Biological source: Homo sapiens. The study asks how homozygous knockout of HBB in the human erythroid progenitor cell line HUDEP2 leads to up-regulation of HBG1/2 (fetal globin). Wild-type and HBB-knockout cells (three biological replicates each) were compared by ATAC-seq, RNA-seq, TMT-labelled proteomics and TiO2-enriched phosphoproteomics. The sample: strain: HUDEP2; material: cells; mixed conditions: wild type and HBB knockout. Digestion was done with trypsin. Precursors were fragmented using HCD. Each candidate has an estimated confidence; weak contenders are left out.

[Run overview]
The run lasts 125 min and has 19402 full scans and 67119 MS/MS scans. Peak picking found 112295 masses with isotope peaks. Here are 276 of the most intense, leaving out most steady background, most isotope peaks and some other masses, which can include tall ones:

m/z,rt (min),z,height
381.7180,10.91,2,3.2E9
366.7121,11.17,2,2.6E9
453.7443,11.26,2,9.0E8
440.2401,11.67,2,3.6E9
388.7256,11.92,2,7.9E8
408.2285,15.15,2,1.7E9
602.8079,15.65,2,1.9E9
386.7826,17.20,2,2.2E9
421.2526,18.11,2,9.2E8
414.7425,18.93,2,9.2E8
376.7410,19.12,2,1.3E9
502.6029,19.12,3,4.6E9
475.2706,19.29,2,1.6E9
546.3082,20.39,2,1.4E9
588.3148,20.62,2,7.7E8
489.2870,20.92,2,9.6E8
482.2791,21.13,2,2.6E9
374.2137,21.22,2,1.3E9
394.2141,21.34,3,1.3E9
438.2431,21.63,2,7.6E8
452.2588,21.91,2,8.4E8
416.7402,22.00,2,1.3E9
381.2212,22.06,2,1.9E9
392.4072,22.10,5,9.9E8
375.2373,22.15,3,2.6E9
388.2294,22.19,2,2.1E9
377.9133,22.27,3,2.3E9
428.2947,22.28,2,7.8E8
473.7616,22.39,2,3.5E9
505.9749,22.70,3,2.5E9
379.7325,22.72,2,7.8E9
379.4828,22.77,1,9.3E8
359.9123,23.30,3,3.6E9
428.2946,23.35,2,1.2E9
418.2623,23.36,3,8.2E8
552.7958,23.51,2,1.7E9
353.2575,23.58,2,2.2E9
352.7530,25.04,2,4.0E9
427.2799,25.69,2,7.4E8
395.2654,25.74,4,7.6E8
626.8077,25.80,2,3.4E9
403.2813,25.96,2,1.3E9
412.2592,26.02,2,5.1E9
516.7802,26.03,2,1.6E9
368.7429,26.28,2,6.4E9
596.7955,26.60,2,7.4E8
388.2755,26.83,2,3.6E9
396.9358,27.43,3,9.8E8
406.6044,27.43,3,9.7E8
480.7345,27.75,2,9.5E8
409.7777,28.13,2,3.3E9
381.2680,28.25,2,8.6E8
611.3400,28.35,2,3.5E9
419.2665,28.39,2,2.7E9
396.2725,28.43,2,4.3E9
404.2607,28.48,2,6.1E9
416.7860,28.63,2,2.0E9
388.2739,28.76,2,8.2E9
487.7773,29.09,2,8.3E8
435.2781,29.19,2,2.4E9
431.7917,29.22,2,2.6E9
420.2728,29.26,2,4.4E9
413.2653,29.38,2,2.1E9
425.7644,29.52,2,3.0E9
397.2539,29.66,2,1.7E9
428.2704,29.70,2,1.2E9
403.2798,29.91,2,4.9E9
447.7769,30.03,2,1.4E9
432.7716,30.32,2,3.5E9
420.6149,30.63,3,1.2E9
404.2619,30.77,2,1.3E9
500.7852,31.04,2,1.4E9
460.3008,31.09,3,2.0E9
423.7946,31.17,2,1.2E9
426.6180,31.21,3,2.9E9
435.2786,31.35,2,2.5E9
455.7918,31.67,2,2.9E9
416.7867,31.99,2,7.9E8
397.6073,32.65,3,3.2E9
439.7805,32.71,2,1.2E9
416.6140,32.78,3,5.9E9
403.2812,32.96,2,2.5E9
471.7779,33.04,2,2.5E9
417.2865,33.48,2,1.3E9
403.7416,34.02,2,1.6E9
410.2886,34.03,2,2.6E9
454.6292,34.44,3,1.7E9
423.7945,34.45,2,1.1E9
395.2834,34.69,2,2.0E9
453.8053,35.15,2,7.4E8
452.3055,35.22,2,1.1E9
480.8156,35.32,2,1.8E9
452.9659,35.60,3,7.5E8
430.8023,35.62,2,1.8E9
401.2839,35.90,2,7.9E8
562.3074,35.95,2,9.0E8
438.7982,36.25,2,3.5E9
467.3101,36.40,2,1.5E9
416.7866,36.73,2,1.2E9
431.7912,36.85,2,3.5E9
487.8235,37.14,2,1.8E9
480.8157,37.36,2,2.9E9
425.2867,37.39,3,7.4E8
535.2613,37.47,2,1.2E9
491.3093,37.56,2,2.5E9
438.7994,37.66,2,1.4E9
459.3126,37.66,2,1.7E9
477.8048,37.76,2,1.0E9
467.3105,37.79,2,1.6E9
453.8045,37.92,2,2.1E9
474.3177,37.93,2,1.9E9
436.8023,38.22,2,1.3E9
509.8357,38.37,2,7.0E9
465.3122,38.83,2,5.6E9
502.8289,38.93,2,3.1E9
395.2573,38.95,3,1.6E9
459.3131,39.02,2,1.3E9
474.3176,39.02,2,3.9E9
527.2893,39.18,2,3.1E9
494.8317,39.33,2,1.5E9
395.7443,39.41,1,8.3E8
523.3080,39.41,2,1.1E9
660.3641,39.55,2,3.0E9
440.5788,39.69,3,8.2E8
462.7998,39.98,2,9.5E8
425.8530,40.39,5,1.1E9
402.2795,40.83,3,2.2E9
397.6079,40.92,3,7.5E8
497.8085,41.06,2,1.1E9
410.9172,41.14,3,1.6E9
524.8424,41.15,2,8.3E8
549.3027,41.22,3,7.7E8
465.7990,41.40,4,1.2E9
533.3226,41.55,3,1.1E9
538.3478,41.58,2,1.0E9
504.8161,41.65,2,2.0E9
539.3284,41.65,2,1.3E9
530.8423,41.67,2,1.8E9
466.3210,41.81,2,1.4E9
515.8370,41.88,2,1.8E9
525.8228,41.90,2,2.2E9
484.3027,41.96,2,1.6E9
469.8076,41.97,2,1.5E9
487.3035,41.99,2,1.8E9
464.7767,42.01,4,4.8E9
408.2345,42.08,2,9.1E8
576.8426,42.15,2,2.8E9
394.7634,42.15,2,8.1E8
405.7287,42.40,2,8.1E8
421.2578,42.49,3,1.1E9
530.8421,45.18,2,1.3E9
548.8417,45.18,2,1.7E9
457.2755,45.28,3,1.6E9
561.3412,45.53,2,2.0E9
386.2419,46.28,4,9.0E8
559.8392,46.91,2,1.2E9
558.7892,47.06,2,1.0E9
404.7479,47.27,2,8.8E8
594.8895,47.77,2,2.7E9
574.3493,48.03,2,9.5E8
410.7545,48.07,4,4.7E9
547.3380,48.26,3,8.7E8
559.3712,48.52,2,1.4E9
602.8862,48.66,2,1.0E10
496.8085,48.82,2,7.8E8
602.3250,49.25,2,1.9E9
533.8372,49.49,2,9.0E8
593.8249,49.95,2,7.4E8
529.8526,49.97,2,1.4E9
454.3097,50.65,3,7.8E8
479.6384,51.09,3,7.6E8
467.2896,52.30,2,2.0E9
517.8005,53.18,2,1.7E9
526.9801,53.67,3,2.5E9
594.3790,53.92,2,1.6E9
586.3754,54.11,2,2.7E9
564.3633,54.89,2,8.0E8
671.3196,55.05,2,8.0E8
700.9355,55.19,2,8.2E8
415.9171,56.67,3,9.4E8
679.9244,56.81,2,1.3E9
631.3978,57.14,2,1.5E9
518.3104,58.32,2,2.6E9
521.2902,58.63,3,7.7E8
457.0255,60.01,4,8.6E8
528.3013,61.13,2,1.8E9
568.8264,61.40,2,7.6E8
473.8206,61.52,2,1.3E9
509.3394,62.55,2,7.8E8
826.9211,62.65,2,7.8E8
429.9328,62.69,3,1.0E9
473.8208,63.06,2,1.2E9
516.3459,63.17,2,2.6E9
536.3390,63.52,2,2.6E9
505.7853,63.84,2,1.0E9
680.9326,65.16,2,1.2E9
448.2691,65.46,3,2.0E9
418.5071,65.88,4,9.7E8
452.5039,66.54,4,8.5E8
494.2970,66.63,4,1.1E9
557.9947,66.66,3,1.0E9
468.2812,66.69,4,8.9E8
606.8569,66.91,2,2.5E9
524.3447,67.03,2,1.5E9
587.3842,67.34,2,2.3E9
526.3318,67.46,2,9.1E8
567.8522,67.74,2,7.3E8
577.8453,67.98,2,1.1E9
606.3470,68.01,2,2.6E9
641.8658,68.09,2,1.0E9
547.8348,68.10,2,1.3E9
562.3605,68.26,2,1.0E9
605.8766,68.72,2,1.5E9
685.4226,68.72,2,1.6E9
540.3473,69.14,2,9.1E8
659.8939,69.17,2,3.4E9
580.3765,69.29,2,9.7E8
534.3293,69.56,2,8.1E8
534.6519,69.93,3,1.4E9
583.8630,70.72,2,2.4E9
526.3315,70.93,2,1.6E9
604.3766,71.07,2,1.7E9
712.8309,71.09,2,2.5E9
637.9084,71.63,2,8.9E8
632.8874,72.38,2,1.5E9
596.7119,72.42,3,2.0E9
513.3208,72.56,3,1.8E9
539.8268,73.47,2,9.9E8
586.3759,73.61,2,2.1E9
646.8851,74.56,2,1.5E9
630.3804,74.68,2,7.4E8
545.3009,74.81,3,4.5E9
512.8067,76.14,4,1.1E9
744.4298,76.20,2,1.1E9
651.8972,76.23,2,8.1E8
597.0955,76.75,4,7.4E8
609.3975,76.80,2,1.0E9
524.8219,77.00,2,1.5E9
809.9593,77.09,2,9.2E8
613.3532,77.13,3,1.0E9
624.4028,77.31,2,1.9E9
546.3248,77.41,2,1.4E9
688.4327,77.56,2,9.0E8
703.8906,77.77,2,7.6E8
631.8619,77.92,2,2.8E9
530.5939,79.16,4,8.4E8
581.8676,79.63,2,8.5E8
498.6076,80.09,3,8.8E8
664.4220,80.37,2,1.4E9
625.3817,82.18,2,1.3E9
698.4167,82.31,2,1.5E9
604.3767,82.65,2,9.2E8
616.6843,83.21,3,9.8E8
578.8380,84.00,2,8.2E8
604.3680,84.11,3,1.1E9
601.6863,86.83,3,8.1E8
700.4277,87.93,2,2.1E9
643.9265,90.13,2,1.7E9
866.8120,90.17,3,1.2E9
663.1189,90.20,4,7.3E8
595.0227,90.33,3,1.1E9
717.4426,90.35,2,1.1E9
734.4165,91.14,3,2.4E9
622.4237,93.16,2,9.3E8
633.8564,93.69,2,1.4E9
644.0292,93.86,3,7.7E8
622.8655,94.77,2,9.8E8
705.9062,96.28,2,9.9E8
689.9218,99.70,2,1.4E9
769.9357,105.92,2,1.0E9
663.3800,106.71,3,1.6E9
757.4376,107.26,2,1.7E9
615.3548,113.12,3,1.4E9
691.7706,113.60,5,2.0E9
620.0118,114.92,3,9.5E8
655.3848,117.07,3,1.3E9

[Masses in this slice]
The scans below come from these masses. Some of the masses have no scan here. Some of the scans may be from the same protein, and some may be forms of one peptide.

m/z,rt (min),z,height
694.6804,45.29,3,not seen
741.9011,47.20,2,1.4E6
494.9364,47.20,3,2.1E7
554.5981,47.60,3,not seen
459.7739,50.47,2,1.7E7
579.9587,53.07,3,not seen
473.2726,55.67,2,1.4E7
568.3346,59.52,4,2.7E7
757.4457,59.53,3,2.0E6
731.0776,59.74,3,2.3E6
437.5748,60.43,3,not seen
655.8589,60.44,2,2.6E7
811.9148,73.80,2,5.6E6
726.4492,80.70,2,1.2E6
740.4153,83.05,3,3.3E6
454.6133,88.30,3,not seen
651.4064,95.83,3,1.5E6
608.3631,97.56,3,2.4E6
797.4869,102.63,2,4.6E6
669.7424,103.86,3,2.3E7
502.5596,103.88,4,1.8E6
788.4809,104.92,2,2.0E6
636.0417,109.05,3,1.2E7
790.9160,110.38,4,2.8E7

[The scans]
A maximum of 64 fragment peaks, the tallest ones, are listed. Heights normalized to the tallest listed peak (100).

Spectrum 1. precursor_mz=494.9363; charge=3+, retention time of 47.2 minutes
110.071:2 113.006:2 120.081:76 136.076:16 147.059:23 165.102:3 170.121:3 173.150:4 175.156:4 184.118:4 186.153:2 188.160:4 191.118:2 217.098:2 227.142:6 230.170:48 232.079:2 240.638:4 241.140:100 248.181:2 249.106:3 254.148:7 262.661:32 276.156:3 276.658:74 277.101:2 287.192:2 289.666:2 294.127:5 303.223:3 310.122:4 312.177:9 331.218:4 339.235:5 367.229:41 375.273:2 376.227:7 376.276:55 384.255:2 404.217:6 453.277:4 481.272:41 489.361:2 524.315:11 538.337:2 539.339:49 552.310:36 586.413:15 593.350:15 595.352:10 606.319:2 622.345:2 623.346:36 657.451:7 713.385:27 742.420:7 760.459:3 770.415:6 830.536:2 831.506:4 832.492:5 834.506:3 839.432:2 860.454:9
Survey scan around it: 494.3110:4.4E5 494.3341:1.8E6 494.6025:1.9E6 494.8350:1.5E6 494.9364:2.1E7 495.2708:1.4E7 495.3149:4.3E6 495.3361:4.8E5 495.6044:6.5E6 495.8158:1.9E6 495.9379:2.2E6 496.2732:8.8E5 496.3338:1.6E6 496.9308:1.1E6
Peptide candidates:
- [+229.1629]-HNAAFC[+71.0371]YK[+229.1629]: 0.90
Peaks accounted for:
  376.276 y1
  539.339 y2
  713.385 y3
  860.454 y4
  367.229 b1
  184.118 b1^2+
  481.272 b2
  241.140 b2^2+
  552.310 b3
  276.658 b3^2+
  623.346 b4
  312.177 b4^2+
  770.415 b5
  606.319 b4-NH3
  339.235 a1
  453.277 a2
  524.315 a3
  595.352 a4
  742.420 a5
  110.071 H immonium
  120.081 F immonium
  136.076 Y immonium
  230.170 whole tag

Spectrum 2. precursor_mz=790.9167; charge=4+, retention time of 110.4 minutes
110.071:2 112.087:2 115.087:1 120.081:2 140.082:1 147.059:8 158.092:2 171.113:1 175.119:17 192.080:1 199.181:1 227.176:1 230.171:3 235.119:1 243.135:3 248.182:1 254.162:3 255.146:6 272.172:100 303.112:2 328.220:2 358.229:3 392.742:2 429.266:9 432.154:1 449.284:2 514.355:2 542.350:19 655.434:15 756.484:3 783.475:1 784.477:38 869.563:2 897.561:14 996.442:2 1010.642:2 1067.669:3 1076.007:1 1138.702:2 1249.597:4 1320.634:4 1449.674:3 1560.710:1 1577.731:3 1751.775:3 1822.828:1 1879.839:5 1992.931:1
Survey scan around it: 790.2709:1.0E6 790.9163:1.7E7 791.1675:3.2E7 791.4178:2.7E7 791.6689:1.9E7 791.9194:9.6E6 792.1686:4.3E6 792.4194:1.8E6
Peptide candidates:
- [+229.1629]-QALLELLGAC[+71.0371]QEAPRPHLGEFEADPR: 0.90
Peaks accounted for:
  175.119 y1
  272.172 y2
  1076.007 y19^2+
  358.229 b1
  429.266 b2
  542.350 b3
  655.434 b4
  784.477 b5
  897.561 b6
  1010.642 b7
  1067.669 b8
  1138.702 b9
  158.092 y1-NH3
  254.162 y2-H2O
  255.146 y2-NH3
  1249.597 y11-H2O
  514.355 a3
  756.484 a5
  869.563 a6
  171.113 int(LG)
  199.181 int(LL-CO)
  227.176 int(LL)
  235.119 int(PH)
  243.135 int(LE)
  303.112 int(C[+71.0371]Q)
  432.154 int(C[+71.0371]QE)
  110.071 H immonium
  112.087 R-NH3 immonium
  120.081 F immonium
  230.171 whole tag

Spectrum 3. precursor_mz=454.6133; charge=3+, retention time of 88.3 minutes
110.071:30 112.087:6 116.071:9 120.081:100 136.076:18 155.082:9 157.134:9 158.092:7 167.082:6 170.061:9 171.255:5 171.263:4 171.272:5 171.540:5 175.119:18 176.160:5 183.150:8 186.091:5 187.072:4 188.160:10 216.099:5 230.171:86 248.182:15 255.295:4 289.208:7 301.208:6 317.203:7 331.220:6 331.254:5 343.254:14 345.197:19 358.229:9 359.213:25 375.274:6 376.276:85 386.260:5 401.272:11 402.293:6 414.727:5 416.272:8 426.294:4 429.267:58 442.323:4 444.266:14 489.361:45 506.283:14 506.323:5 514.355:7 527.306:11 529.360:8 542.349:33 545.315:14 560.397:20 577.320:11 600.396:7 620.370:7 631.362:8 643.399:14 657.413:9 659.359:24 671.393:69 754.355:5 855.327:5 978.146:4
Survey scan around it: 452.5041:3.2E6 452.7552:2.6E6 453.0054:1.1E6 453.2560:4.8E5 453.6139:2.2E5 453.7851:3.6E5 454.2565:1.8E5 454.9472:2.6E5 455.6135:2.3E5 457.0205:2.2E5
Peptide candidates:
- [+229.1629]-AGALEMALK[+229.1629]: 0.99
Peaks accounted for:
  376.276 y1
  489.361 y2
  560.397 y3
  301.208 b1
  358.229 b2
  429.267 b3
  542.349 b4
  671.393 b5
  401.272 a3
  514.355 a4
  643.399 a5
  230.171 whole tag

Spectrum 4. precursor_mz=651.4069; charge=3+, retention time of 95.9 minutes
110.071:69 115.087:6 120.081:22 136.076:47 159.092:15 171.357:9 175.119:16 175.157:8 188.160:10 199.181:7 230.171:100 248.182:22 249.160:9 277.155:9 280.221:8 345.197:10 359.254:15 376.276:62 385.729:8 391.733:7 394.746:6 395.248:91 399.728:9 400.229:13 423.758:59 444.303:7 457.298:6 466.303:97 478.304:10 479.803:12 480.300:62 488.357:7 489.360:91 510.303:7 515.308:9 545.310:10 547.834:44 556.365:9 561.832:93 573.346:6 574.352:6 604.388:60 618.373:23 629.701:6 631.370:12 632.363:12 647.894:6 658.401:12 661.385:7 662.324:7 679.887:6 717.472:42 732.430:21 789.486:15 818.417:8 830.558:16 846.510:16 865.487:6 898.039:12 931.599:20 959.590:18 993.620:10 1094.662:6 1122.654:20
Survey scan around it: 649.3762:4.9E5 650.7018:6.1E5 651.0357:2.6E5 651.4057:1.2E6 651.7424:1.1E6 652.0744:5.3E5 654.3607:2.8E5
Peptide candidates:
- [+229.1629]-K[+229.1629]SDGIYIIN[+0.9840]LK[+229.1629]: 0.99
Peaks accounted for:
  376.276 y1
  489.360 y2
  604.388 y3
  717.472 y4
  830.558 y5
  993.620 y6
  789.486 b3
  395.248 b3^2+
  846.510 b4
  423.758 b4^2+
  959.590 b5
  480.300 b5^2+
  1122.654 b6
  561.832 b6^2+
  618.373 b7^2+
  732.430 b9^2+
  359.254 y1-NH3
  631.370 y9-NH3^2+
  931.599 a5
  1094.662 a6
  249.160 int(IY-CO)
  277.155 int(IY)
  136.076 Y immonium
  230.171 whole tag

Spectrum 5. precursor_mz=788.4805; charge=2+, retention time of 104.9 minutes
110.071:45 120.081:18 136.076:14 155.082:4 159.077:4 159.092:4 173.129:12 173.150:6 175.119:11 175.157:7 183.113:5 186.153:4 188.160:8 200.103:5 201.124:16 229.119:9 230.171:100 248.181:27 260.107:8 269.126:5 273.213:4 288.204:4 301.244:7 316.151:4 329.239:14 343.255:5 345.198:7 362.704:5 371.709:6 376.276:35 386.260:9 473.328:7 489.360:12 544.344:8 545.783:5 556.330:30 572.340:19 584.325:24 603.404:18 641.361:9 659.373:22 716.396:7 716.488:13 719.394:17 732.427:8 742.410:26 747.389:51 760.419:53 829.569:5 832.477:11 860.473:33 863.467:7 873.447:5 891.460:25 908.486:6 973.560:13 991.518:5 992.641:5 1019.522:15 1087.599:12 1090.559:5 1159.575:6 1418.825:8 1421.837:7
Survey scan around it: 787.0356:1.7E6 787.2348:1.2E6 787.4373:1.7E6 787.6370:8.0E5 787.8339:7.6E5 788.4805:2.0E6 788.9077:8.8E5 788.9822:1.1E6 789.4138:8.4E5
Peptide candidates:
- [+229.1629]-S[-18.0106]DGIYIINLK[+229.1629]: 0.50
- [+229.1629]-SD[-18.0106]GIYIINLK[+229.1629]: 0.35
Peaks accounted for (first sequence):
  376.276 y1
  489.360 y2
  603.404 y3
  716.488 y4
  829.569 y5
  992.641 y6
  584.325 b4
  747.389 b5
  860.473 b6
  973.560 b7
  1087.599 b8
  556.330 a4
  719.394 a5
  832.477 a6
  136.076 Y immonium
  230.171 whole tag

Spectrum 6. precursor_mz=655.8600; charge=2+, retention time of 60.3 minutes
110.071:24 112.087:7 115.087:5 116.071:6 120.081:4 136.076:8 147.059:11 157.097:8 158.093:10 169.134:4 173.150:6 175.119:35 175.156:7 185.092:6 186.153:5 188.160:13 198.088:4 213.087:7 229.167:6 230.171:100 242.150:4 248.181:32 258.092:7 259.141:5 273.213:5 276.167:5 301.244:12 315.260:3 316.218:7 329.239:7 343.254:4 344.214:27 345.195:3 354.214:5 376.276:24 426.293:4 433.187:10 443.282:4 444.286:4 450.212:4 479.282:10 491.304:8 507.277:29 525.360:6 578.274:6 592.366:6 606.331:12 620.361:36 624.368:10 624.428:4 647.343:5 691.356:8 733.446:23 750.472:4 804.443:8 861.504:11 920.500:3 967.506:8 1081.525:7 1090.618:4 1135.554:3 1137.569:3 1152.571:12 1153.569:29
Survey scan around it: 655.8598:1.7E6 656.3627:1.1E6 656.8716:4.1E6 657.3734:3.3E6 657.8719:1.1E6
Peptide candidates:
- [+229.1629]-NYLLQC[+71.0371]TR: 0.90
Peaks accounted for:
  175.119 y1
  276.167 y2
  450.212 y3
  578.274 y4
  691.356 y5
  804.443 y6
  967.506 y7
  344.214 b1
  507.277 b2
  620.361 b3
  733.446 b4
  861.504 b5
  158.093 y1-NH3
  259.141 y2-NH3
  433.187 y3-NH3
  316.218 a1
  479.282 a2
  592.366 a3
  647.343 prec-NH3^2+
  112.087 R-NH3 immonium
  136.076 Y immonium
  230.171 whole tag

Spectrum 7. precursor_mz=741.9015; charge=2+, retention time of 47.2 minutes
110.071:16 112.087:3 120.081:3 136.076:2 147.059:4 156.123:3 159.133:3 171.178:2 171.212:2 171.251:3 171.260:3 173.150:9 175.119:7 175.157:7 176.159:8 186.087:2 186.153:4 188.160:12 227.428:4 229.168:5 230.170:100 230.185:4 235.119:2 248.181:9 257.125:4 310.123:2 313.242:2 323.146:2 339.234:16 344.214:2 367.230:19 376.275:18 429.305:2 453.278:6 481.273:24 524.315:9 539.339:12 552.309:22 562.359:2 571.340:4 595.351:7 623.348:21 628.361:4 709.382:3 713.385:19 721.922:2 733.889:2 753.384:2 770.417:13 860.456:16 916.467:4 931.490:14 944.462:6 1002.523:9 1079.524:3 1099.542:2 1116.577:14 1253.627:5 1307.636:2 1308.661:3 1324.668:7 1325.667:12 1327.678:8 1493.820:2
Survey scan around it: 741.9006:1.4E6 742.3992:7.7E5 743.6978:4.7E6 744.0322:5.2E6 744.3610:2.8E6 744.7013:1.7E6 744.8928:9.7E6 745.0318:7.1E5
The same neutral mass as scan 1, in a different charge state and at about the same time. The peaks in common include that scan's b2, b3, b4, b5, y1, y2, y3 and y4.
Peptide candidates:
- [+229.1629]-HNAAFC[+71.0371]YK[+229.1629]: 0.90
Peaks accounted for:
  376.275 y1
  539.339 y2
  713.385 y3
  860.456 y4
  931.490 y5
  1002.523 y6
  1116.577 y7
  367.230 b1
  481.273 b2
  552.309 b3
  623.348 b4
  770.417 b5
  944.462 b6
  1099.542 y7-NH3
  753.384 b5-NH3
  339.234 a1
  453.278 a2
  524.315 a3
  595.351 a4
  916.467 a6
  186.087 int(NA)
  257.125 int(NAA)
  110.071 H immonium
  120.081 F immonium
  136.076 Y immonium
  230.170 whole tag

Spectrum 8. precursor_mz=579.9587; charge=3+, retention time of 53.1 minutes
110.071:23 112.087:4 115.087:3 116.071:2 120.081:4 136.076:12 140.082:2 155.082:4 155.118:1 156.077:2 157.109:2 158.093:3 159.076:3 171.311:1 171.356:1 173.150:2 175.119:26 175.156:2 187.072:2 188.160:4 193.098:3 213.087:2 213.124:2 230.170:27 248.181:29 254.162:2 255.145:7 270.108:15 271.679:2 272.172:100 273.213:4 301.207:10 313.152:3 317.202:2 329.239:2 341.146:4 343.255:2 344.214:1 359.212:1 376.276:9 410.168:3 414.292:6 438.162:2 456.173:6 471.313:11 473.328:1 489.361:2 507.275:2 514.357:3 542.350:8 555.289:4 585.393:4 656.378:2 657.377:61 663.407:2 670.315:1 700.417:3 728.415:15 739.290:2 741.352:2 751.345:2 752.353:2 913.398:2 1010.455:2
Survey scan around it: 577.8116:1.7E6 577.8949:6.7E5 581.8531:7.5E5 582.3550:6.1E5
Peptide candidates:
- [+229.1629]-ALGADAPGDADAPDPR: 0.99
Peaks accounted for:
  175.119 y1
  272.172 y2
  555.289 y5
  670.315 y6
  741.352 y7
  913.398 y9
  1010.455 y10
  301.207 b1
  414.292 b2
  471.313 b3
  542.350 b4
  657.377 b5
  728.415 b6
  157.109 y1-H2O
  158.093 y1-NH3
  254.162 y2-H2O
  255.145 y2-NH3
  273.213 a1
  514.357 a4
  700.417 a6
  155.082 int(PG)
  159.076 int(AD-CO)
  187.072 int(AD)
  213.087 int(PD)
  270.108 int(PGD)
  341.146 int(DAPG)
  456.173 int(PGDAD)
  112.087 R-NH3 immonium
  230.170 whole tag

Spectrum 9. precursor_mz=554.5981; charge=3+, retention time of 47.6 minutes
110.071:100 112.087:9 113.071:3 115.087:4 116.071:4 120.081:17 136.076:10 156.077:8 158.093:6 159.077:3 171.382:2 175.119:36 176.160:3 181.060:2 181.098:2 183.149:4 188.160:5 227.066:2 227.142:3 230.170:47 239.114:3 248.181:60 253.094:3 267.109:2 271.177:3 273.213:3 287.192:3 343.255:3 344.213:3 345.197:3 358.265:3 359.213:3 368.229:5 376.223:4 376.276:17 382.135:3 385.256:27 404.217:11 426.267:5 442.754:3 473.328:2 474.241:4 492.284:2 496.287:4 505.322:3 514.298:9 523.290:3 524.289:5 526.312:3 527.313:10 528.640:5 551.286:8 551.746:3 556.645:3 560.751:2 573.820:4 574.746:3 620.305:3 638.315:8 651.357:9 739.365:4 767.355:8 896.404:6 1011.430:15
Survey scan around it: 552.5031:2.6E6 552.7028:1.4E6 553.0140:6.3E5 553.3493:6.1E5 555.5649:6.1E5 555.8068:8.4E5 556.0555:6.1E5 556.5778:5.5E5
Peptide candidates:
- [+229.1629]-C[+71.0371]FSEEN[+0.9840]HEPLR: 0.90
Peaks accounted for:
  175.119 y1
  385.256 y3
  514.298 y4
  651.357 y5
  404.217 b1
  551.286 b2
  638.315 b3
  767.355 b4
  896.404 b5
  1011.430 b6
  574.746 b7^2+
  158.093 y1-NH3
  271.177 y2-NH3
  368.229 y3-NH3
  496.287 y4-H2O
  620.305 b3-H2O
  376.223 a1
  523.290 a2
  739.365 a4
  239.114 int(HE-CO)
  253.094 int(N[+0.9840]H)
  267.109 int(HE)
  382.135 int(EN[+0.9840]H)
  110.071 H immonium
  112.087 R-NH3 immonium
  120.081 F immonium
  230.170 whole tag

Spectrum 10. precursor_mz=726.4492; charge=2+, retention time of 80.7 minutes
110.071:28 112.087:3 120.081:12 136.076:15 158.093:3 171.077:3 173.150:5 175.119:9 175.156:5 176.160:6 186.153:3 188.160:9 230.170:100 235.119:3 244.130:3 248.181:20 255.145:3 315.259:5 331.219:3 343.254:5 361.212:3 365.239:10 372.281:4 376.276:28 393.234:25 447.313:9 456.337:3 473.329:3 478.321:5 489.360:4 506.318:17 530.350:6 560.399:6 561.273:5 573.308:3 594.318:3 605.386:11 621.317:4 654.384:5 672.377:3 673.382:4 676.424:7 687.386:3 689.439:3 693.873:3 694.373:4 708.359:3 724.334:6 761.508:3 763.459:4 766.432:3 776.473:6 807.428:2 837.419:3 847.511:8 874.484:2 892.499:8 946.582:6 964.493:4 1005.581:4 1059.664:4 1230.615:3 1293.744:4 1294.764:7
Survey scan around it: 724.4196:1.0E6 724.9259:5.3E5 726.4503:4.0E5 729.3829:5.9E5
Peptide candidates:
- [+229.1629]-YIVASEIAK[+229.1629]: 0.99
Peaks accounted for:
  376.276 y1
  447.313 y2
  560.399 y3
  689.439 y4
  776.473 y5
  847.511 y6
  946.582 y7
  1059.664 y8
  393.234 b1
  506.318 b2
  605.386 b3
  676.424 b4
  763.459 b5
  892.499 b6
  1005.581 b7
  874.484 b6-H2O
  365.239 a1
  478.321 a2
  136.076 Y immonium
  230.170 whole tag

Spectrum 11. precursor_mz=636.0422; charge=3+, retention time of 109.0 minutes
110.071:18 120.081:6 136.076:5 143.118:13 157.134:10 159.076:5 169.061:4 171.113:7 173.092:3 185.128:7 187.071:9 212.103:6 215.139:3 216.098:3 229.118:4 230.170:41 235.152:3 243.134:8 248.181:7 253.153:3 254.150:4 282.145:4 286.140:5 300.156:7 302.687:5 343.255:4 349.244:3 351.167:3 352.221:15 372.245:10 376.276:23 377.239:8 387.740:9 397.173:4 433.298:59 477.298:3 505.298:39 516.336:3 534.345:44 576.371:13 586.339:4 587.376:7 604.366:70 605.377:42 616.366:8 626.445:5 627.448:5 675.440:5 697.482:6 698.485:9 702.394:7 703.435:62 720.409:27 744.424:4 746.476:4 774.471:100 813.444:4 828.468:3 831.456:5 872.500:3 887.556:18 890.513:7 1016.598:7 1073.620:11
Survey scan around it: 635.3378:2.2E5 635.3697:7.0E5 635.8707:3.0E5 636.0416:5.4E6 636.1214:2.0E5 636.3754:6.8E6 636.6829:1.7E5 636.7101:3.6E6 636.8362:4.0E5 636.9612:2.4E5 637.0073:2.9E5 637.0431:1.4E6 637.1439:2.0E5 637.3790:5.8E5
Peptide candidates:
- [+229.1629]-FQVVAIEGLDATGK[+229.1629]: 0.99
Peaks accounted for:
  376.276 y1
  433.298 y2
  534.345 y3
  605.377 y4
  720.409 y5
  890.513 y7
  377.239 b1
  505.298 b2
  604.366 b3
  703.435 b4
  774.471 b5
  887.556 b6
  1016.598 b7
  1073.620 b8
  516.336 y3-H2O
  587.376 y4-H2O
  702.394 y5-H2O
  872.500 y7-H2O
  349.244 a1
  477.298 a2
  576.371 a3
  675.440 a4
  746.476 a5
  143.118 int(VA-CO)
  157.134 int(AI-CO)
  159.076 int(TG)
  169.061 int(EG-H2O)
  171.113 int(VA)
  173.092 int(AT)
  185.128 int(AI)
  187.071 int(EG)
  215.139 int(IE-CO)
  229.118 int(LD)
  243.134 int(IE)
  282.145 int(IEG-H2O)
  286.140 int(GLD)
  300.156 int(IEG)
  120.081 F immonium
  230.170 whole tag

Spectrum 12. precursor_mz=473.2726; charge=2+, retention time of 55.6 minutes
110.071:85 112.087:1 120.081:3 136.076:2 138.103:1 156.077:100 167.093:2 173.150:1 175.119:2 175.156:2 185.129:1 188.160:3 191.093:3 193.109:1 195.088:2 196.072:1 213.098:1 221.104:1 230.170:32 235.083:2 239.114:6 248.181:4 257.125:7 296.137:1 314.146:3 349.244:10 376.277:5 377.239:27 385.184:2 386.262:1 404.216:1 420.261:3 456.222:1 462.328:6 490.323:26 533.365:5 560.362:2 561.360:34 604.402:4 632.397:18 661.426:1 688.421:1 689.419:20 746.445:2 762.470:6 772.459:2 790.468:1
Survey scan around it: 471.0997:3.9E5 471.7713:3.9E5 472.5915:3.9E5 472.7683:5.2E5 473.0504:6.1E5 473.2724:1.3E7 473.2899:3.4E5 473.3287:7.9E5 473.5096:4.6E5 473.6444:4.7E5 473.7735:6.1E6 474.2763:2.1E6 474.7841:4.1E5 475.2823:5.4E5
Peptide candidates:
- [+229.1629]-FLAAGTH: 0.99
Peaks accounted for:
  156.077 y1
  257.125 y2
  314.146 y3
  385.184 y4
  456.222 y5
  377.239 b1
  490.323 b2
  561.360 b3
  632.397 b4
  689.419 b5
  790.468 b6
  239.114 y2-H2O
  296.137 y3-H2O
  772.459 b6-H2O
  349.244 a1
  462.328 a2
  533.365 a3
  604.402 a4
  661.426 a5
  762.470 a6
  185.129 int(LA)
  110.071 H immonium
  120.081 F immonium
  230.170 whole tag

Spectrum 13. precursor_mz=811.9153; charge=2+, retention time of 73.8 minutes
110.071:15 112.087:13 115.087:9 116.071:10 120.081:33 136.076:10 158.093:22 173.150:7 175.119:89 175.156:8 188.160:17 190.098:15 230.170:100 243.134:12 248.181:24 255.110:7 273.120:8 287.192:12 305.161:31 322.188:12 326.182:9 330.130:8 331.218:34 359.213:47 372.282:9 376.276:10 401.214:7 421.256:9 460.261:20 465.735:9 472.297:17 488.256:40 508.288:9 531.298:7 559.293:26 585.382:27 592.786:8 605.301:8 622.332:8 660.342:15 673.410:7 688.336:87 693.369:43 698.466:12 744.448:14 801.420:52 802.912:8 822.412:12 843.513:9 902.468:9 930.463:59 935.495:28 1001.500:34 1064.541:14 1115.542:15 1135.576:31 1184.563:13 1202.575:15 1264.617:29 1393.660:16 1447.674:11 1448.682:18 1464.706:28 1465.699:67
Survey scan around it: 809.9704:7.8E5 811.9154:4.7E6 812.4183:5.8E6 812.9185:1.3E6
Peptide candidates:
- [+229.1629]-EEAELEANSVFR: 0.99
Peaks accounted for:
  175.119 y1
  322.188 y2
  421.256 y3
  508.288 y4
  622.332 y5
  693.369 y6
  822.412 y7
  935.495 y8
  1064.541 y9
  1135.576 y10
  1264.617 y11
  359.213 b1
  488.256 b2
  559.293 b3
  688.336 b4
  801.420 b5
  930.463 b6
  1001.500 b7
  1115.542 b8
  1202.575 b9
  158.093 y1-NH3
  305.161 y2-NH3
  605.301 y5-NH3
  1184.563 b9-H2O
  331.218 a1
  460.261 a2
  531.298 a3
  660.342 a4
  902.468 a6
  802.912 prec-H2O^2+
  243.134 int(EL)
  255.110 int(ANS-H2O)
  273.120 int(ANS)
  330.130 int(EAE)
  112.087 R-NH3 immonium
  120.081 F immonium
  230.170 whole tag

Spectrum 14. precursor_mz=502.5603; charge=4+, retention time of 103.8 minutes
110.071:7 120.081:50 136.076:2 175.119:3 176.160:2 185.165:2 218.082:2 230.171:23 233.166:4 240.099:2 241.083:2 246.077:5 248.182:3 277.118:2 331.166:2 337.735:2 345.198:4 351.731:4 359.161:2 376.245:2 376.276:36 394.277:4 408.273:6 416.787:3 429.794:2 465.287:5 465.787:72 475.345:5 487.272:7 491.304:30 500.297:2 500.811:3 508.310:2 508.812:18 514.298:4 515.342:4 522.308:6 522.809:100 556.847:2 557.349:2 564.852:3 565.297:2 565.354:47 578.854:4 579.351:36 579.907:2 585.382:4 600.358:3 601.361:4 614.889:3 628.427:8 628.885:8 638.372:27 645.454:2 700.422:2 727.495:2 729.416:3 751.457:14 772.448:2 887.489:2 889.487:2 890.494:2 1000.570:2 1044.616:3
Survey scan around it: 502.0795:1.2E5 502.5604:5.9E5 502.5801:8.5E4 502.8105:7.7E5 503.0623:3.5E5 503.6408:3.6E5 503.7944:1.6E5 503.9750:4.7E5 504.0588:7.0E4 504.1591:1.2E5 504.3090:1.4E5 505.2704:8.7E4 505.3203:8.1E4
Peptide candidates:
- [+229.1629]-DK[+229.1629]LN[+0.9840]NLVLFDK[+229.1629]: 0.85
- [+229.1629]-DK[+229.1629]LNN[+0.9840]LVLFDK[+229.1629]: 0.15
Peaks accounted for (first sequence):
  376.276 y1
  491.304 y2
  638.372 y3
  751.457 y4
  345.198 b1
  351.731 b2^2+
  408.273 b3^2+
  465.787 b4^2+
  1044.616 b5
  522.809 b5^2+
  579.351 b6^2+
  628.885 b7^2+
  514.298 b5-NH3^2+
  700.422 int(K[+229.1629]LN[+0.9840]N)
  120.081 F immonium
  230.171 whole tag

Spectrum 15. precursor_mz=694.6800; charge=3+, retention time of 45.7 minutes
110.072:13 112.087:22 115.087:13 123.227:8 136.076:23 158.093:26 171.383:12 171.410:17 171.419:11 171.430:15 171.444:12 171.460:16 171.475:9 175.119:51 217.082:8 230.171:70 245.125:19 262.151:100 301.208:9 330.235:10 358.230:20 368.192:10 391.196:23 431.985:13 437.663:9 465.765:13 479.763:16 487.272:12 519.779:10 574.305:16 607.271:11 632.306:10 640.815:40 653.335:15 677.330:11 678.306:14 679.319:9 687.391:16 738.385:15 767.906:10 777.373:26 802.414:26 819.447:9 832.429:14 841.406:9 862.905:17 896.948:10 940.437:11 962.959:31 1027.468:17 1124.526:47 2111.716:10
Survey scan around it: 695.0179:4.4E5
Peptide candidates:
- [+229.1629]-QESLDRPSYVASEESR: 0.99
Peaks accounted for:
  175.119 y1
  262.151 y2
  391.196 y3
  607.271 y5
  678.306 y6
  777.373 y7
  940.437 y8
  1027.468 y9
  1124.526 y10
  640.815 y11^2+
  862.905 y15^2+
  358.230 b1
  487.272 b2
  574.305 b3
  687.391 b4
  802.414 b5
  479.763 b6^2+
  653.335 b9^2+
  738.385 b11^2+
  158.093 y1-NH3
  245.125 y2-NH3
  632.306 y11-NH3^2+
  519.779 b7-NH3^2+
  330.235 a1
  217.082 int(ES)
  112.087 R-NH3 immonium
  136.076 Y immonium
  230.171 whole tag

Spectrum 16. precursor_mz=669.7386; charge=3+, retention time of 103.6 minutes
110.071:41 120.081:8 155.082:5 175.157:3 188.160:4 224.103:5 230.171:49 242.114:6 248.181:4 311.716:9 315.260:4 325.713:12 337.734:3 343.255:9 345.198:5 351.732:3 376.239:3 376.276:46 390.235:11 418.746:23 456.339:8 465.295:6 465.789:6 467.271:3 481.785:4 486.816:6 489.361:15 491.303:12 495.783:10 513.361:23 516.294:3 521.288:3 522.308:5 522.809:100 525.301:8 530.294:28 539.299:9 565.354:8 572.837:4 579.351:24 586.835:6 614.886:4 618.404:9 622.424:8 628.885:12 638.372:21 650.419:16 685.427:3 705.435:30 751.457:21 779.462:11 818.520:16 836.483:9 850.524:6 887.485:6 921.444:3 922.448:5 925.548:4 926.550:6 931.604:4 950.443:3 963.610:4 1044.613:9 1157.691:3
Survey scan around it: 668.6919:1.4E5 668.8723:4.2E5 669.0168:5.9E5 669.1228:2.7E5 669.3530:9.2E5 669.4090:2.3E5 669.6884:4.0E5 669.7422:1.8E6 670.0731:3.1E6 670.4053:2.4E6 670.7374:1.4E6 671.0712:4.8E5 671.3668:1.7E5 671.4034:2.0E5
The same neutral mass as scan 14, in a different charge state and at about the same time. A modification may sit on another residue here, which would move the fragments between the two sites. Shared peaks include scan 14's b5, b5^2+, b6^2+, b7^2+, y1, y2, y3 and y4.
Peptide candidates:
- [+229.1629]-DK[+229.1629]LNN[+0.9840]LVLFDK[+229.1629]: 0.65
- [+229.1629]-DK[+229.1629]LN[+0.9840]NLVLFDK[+229.1629]: 0.20
Peaks accounted for (first sequence):
  376.276 y1
  491.303 y2
  638.372 y3
  751.457 y4
  850.524 y5
  963.610 y6
  345.198 b1
  351.732 b2^2+
  465.295 b4^2+
  1044.613 b5
  522.809 b5^2+
  1157.691 b6
  579.351 b6^2+
  628.885 b7^2+
  685.427 b8^2+
  120.081 F immonium
  230.171 whole tag

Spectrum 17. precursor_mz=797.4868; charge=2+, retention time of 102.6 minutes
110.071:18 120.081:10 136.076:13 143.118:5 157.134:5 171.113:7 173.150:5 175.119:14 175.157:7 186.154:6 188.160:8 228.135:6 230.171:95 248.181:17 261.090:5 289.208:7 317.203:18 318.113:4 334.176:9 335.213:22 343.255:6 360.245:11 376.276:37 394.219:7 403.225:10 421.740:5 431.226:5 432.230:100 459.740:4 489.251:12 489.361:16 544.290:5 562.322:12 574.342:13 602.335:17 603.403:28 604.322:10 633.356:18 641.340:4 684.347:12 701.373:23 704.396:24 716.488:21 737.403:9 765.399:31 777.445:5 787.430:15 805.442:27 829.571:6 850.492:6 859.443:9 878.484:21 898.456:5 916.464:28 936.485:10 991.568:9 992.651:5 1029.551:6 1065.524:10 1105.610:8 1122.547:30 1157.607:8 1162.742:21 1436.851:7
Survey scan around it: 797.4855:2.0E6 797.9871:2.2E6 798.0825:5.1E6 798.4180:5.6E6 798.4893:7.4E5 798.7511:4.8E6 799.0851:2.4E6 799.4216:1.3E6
Peptide candidates:
- [+229.1629]-SDGIYIINLK[+229.1629]: 0.99
Peaks accounted for:
  376.276 y1
  489.361 y2
  603.403 y3
  716.488 y4
  829.571 y5
  1162.742 y8
  317.203 b1
  432.230 b2
  489.251 b3
  602.335 b4
  765.399 b5
  878.484 b6
  991.568 b7
  1105.610 b8
  289.208 a1
  574.342 a4
  737.403 a5
  850.492 a6
  334.176 int(GIY)
  136.076 Y immonium
  230.171 whole tag
Probable co-eluting peptide: [+229.1629]-FGQAATMEGIGAIGGTPPAFNR (3+, m/z 798.08): y1 175.119, b3 562.322, y5 604.322, b4 633.356, y6 701.373, b5 704.396, b6 805.442, y8 859.443, y9 916.464, b7 936.485, y10 1029.551, b8 1065.524, b9 1122.547, y12 1157.607

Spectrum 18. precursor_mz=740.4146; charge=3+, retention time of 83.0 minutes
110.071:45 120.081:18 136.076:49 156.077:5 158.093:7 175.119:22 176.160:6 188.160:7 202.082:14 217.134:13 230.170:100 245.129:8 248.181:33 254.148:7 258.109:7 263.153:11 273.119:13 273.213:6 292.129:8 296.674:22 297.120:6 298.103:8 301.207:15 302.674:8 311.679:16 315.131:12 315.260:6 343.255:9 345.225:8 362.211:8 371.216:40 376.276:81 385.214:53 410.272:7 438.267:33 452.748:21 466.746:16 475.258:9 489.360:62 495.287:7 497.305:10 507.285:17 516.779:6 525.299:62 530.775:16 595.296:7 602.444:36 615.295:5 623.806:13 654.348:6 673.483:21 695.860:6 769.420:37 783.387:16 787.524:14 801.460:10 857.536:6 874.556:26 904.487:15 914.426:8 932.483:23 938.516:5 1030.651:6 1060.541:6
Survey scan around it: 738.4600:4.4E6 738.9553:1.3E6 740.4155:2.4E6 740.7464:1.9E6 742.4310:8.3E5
Peptide candidates:
- [+229.1629]-AHSPFYQEGVSNALLK[+229.1629]: 0.99
Peaks accounted for:
  376.276 y1
  489.360 y2
  602.444 y3
  673.483 y4
  787.524 y5
  874.556 y6
  1030.651 y8
  301.207 b1
  438.267 b2
  525.299 b3
  263.153 b3^2+
  311.679 b4^2+
  769.420 b5
  385.214 b5^2+
  932.483 b6
  466.746 b6^2+
  1060.541 b7
  530.775 b7^2+
  595.296 b8^2+
  623.806 b9^2+
  857.536 y6-NH3
  507.285 b3-H2O
  254.148 b3-H2O^2+
  302.674 b4-H2O^2+
  615.295 b9-NH3^2+
  273.213 a1
  410.272 a2
  497.305 a3
  904.487 a6
  202.082 int(SN)
  217.134 int(PF-CO)
  245.129 int(PF)
  258.109 int(QE)
  273.119 int(SNA)
  292.129 int(YQ)
  297.120 int(QEG-H2O)
  315.131 int(QEG)
  110.071 H immonium
  120.081 F immonium
  136.076 Y immonium
  230.170 whole tag
Probable co-eluting peptide: [+229.1629]-YNFEMLQQHTVLQGQR (3+, m/z 741.05): y1 175.119, b3 654.348, b4 783.387, y7 801.460, b5 914.426, y8 938.516

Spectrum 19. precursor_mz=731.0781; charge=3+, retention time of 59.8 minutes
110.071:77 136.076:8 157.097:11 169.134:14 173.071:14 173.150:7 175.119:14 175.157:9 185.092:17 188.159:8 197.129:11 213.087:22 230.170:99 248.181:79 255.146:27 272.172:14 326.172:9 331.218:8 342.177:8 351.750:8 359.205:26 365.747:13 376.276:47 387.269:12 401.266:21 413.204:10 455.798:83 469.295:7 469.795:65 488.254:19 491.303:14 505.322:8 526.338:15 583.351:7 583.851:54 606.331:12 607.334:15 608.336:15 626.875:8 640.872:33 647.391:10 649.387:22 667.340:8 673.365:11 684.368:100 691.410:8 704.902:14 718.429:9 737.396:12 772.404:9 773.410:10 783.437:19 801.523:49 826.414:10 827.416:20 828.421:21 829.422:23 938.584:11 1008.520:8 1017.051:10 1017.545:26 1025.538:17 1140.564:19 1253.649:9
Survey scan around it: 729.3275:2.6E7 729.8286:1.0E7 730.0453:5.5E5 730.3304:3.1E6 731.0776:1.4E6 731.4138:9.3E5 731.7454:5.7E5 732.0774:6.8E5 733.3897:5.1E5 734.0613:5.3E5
Peptide candidates:
- [+229.1629]-EEIEK[+229.1629]EEQAAAEK[+229.1629]: 0.75
Peaks accounted for:
  376.276 y1
  505.322 y2
  647.391 y4
  718.429 y5
  488.254 b2
  673.365 b7^2+
  737.396 b8^2+
  331.218 a1
  230.170 whole tag

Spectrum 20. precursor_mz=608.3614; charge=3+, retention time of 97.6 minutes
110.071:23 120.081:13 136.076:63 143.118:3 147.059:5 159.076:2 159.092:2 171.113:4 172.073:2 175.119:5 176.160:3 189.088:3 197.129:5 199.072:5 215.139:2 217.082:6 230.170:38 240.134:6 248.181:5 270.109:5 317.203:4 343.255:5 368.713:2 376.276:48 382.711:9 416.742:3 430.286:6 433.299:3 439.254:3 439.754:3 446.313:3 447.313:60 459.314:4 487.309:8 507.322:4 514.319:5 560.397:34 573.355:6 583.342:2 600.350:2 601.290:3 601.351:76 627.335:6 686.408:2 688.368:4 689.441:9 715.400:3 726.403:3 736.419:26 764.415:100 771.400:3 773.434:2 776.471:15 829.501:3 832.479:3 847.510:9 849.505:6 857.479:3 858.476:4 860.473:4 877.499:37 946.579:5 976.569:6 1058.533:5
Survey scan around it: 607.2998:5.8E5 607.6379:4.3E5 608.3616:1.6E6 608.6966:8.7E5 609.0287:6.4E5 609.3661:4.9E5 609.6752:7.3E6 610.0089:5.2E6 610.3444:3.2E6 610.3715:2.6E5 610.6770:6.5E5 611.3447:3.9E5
Compared with scan 10, this peptide measures about 371.18 Da heavier. Shared peaks include scan 10's y1, y2, y3, y4, y5, y6 and y7. Moved by the same mass: scan 10's b1 to 764.415 (b5 here), b2 to 877.499 (b6 here), b3 to 976.569 (b7 here).
Peptide candidates:
- [+229.1629]-SLGNYIVASEIAK[+229.1629]: 0.99
Peaks accounted for:
  376.276 y1
  447.313 y2
  560.397 y3
  689.441 y4
  776.471 y5
  847.510 y6
  946.579 y7
  317.203 b1
  430.286 b2
  487.309 b3
  601.351 b4
  764.415 b5
  877.499 b6
  976.569 b7
  829.501 y6-H2O
  583.342 b4-H2O
  860.473 b6-NH3
  459.314 a3
  573.355 a4
  736.419 a5
  849.505 a6
  143.118 int(LG-CO)
  159.076 int(AS)
  171.113 int(LG)
  172.073 int(GN)
  189.088 int(SE-CO)
  199.072 int(SE-H2O)
  217.082 int(SE)
  136.076 Y immonium
  230.170 whole tag

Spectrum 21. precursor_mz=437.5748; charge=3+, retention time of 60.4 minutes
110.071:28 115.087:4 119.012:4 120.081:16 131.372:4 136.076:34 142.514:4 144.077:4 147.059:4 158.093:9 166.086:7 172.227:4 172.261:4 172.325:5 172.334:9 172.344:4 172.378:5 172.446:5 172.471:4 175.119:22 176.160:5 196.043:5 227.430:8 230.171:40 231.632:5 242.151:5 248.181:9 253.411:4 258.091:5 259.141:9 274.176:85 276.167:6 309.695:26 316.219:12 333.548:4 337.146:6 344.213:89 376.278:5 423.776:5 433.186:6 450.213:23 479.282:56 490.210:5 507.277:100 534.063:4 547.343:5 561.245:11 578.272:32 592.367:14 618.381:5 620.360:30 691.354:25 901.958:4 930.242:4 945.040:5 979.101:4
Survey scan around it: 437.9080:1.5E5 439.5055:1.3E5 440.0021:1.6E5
Same neutral mass as scan 6, at another charge and at about the same time. Recurring here: that scan's b1, b2, b3, y1, y2, y3, y4 and y5.
Peptide candidates:
- [+229.1629]-NYLLQC[+71.0371]TR: 0.90
Peaks accounted for:
  175.119 y1
  276.167 y2
  450.213 y3
  578.272 y4
  691.354 y5
  344.213 b1
  507.277 b2
  620.360 b3
  158.093 y1-NH3
  259.141 y2-NH3
  433.186 y3-NH3
  561.245 y4-NH3
  316.219 a1
  479.282 a2
  592.367 a3
  242.151 int(LQ)
  136.076 Y immonium
  230.171 whole tag

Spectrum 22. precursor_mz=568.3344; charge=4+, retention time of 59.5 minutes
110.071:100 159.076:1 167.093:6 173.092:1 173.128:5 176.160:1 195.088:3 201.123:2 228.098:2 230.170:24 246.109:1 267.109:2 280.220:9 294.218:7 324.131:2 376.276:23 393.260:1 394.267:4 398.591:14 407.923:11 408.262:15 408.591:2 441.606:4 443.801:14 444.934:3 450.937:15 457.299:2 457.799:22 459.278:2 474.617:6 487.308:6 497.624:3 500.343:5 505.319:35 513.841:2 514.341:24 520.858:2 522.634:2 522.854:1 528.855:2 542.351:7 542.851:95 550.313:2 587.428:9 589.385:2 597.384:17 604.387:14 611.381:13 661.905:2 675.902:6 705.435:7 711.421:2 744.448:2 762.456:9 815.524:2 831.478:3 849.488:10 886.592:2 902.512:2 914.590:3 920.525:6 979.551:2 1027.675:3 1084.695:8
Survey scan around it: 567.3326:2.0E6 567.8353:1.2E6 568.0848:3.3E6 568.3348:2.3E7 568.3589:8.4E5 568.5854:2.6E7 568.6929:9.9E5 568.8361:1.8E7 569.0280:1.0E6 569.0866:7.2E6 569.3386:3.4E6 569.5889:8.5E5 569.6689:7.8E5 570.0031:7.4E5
Peptide candidates:
- [+229.1629]-K[+229.1629]PMVLGHEASGTVEK[+229.1629]: 0.99
Peaks accounted for:
  376.276 y1
  505.319 y2
  604.387 y3
  705.435 y4
  762.456 y5
  849.488 y6
  920.525 y7
  587.428 b1
  294.218 b1^2+
  815.524 b3
  408.262 b3^2+
  914.590 b4
  457.799 b4^2+
  1027.675 b5
  514.341 b5^2+
  1084.695 b6
  542.851 b6^2+
  611.381 b7^2+
  407.923 b7^3+
  675.902 b8^2+
  450.937 b8^3+
  711.421 b9^2+
  474.617 b9^3+
  522.634 b11^3+
  487.308 y2-H2O
  744.448 y5-H2O
  831.478 y6-H2O
  902.512 y7-H2O
  886.592 a4
  159.076 int(AS)
  167.093 int(GH-CO)
  173.128 int(TV-CO)
  195.088 int(GH)
  201.123 int(TV)
  228.098 int(SGT-H2O)
  246.109 int(SGT)
  267.109 int(HE)
  324.131 int(GHE)
  110.071 H immonium
  230.170 whole tag

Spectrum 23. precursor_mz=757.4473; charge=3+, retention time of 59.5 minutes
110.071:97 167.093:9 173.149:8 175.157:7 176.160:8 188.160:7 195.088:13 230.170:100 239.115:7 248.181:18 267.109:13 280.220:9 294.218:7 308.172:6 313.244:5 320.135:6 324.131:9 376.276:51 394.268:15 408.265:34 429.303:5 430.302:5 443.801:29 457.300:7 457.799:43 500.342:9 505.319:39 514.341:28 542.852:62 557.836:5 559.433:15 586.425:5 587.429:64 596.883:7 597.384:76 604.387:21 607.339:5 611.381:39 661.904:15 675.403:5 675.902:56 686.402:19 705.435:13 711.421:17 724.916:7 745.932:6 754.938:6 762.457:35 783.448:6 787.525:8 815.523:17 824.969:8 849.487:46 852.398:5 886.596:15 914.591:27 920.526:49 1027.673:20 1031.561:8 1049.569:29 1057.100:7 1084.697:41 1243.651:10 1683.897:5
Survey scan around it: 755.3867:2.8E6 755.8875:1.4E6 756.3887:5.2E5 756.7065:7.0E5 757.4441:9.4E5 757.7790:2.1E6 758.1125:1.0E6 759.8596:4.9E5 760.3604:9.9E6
Same neutral mass as scan 22, at another charge and at about the same time. Recurring here: that scan's b9^2+, y1, y2, y3, y4, y5, y6 and y7.
Peptide candidates:
- [+229.1629]-K[+229.1629]PMVLGHEASGTVEK[+229.1629]: 0.99
Peaks accounted for:
  376.276 y1
  505.319 y2
  604.387 y3
  705.435 y4
  762.457 y5
  849.487 y6
  920.526 y7
  1049.569 y8
  1243.651 y10
  1683.897 y14
  587.429 b1
  294.218 b1^2+
  815.523 b3
  408.265 b3^2+
  914.591 b4
  457.799 b4^2+
  1027.673 b5
  514.341 b5^2+
  1084.697 b6
  542.852 b6^2+
  611.381 b7^2+
  675.902 b8^2+
  711.421 b9^2+
  754.938 b10^2+
  783.448 b11^2+
  1031.561 y8-H2O
  745.932 b10-H2O^2+
  824.969 b12-H2O^2+
  559.433 a1
  787.525 a3
  886.596 a4
  167.093 int(GH-CO)
  195.088 int(GH)
  239.115 int(HE-CO)
  267.109 int(HE)
  308.172 int(LGH)
  324.131 int(GHE)
  110.071 H immonium
  230.170 whole tag

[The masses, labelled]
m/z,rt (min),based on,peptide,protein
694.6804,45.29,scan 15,[+229.1629]-QESLDRPSYVASEESR,ASB6
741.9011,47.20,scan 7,[+229.1629]-HNAAFC[+71.0371]YK[+229.1629],SORD
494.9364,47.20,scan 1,[+229.1629]-HNAAFC[+71.0371]YK[+229.1629],SORD
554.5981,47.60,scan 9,[+229.1629]-C[+71.0371]FSEEN[+0.9840]HEPLR,VPS35
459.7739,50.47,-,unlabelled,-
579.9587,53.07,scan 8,[+229.1629]-ALGADAPGDADAPDPR,CMPK2
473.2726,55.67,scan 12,[+229.1629]-FLAAGTH,RPSA2 (or a close relative)
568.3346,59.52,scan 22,[+229.1629]-K[+229.1629]PMVLGHEASGTVEK[+229.1629],SORD
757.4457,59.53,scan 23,[+229.1629]-K[+229.1629]PMVLGHEASGTVEK[+229.1629],SORD
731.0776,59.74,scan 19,[+229.1629]-EEIEK[+229.1629]EEQAAAEK[+229.1629] (uncertain),"RPSA2 (or a close relative), if the peptide is right"
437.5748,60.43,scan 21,[+229.1629]-NYLLQC[+71.0371]TR,VPS35
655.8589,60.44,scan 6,[+229.1629]-NYLLQC[+71.0371]TR,VPS35
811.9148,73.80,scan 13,[+229.1629]-EEAELEANSVFR,CMPK2
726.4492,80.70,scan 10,[+229.1629]-YIVASEIAK[+229.1629],CMPK2
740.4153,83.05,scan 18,[+229.1629]-AHSPFYQEGVSNALLK[+229.1629],ASB6
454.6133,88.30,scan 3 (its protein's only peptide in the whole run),[+229.1629]-AGALEMALK[+229.1629],ALOX12 (rests on one peptide)
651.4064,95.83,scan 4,[+229.1629]-K[+229.1629]SDGIYIIN[+0.9840]LK[+229.1629],RPSA2 (or a close relative)
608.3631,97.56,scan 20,[+229.1629]-SLGNYIVASEIAK[+229.1629],CMPK2
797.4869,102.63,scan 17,[+229.1629]-SDGIYIINLK[+229.1629],RPSA2 (or a close relative)
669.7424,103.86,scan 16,[+229.1629]-DK[+229.1629]LNN[+0.9840]LVLFDK[+229.1629] (site uncertain),RPS25
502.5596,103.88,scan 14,[+229.1629]-DK[+229.1629]LN[+0.9840]NLVLFDK[+229.1629] (site uncertain),RPS25
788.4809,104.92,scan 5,[+229.1629]-S[-18.0106]DGIYIINLK[+229.1629] (site uncertain),RPSA2 (or a close relative)
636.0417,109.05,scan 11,[+229.1629]-FQVVAIEGLDATGK[+229.1629],CMPK2
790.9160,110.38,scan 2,[+229.1629]-QALLELLGAC[+71.0371]QEAPRPHLGEFEADPR,CMPK2

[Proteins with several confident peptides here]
- Scans 1, 7, 22 and 23: 2 peptides of Sorbitol dehydrogenase (SORD, Q00796). These scans cover residues 64-78 and 135-142 of its 357 residues.
- Scans 2, 8, 10, 11, 13 and 20: 6 peptides of UMP-CMP kinase 2, mitochondrial (CMPK2, Q5EBM0). These scans cover residues 46-61, 144-169, 252-265, 308-320 and 396-407 of its 449 residues.
- Scans 4, 5, 12 and 17: 3 peptides of Small ribosomal subunit protein uS2B (RPSA2, A0A8I5KQE6). These scans cover residues 18-24 and 42-52 of its 295 residues. Each could also come from a close relative. Scan 19 may belong here too.
- Scans 6, 9 and 21: 2 peptides of Vacuolar protein sorting-associated protein 35 (VPS35, Q96QK1). These scans cover residues 151-158 and 640-650 of its 796 residues.
- Scans 15 and 18: 2 peptides of Ankyrin repeat and SOCS box protein 6 (ASB6, Q9NWX5). These scans cover residues 33-48 and 60-75 of its 421 residues.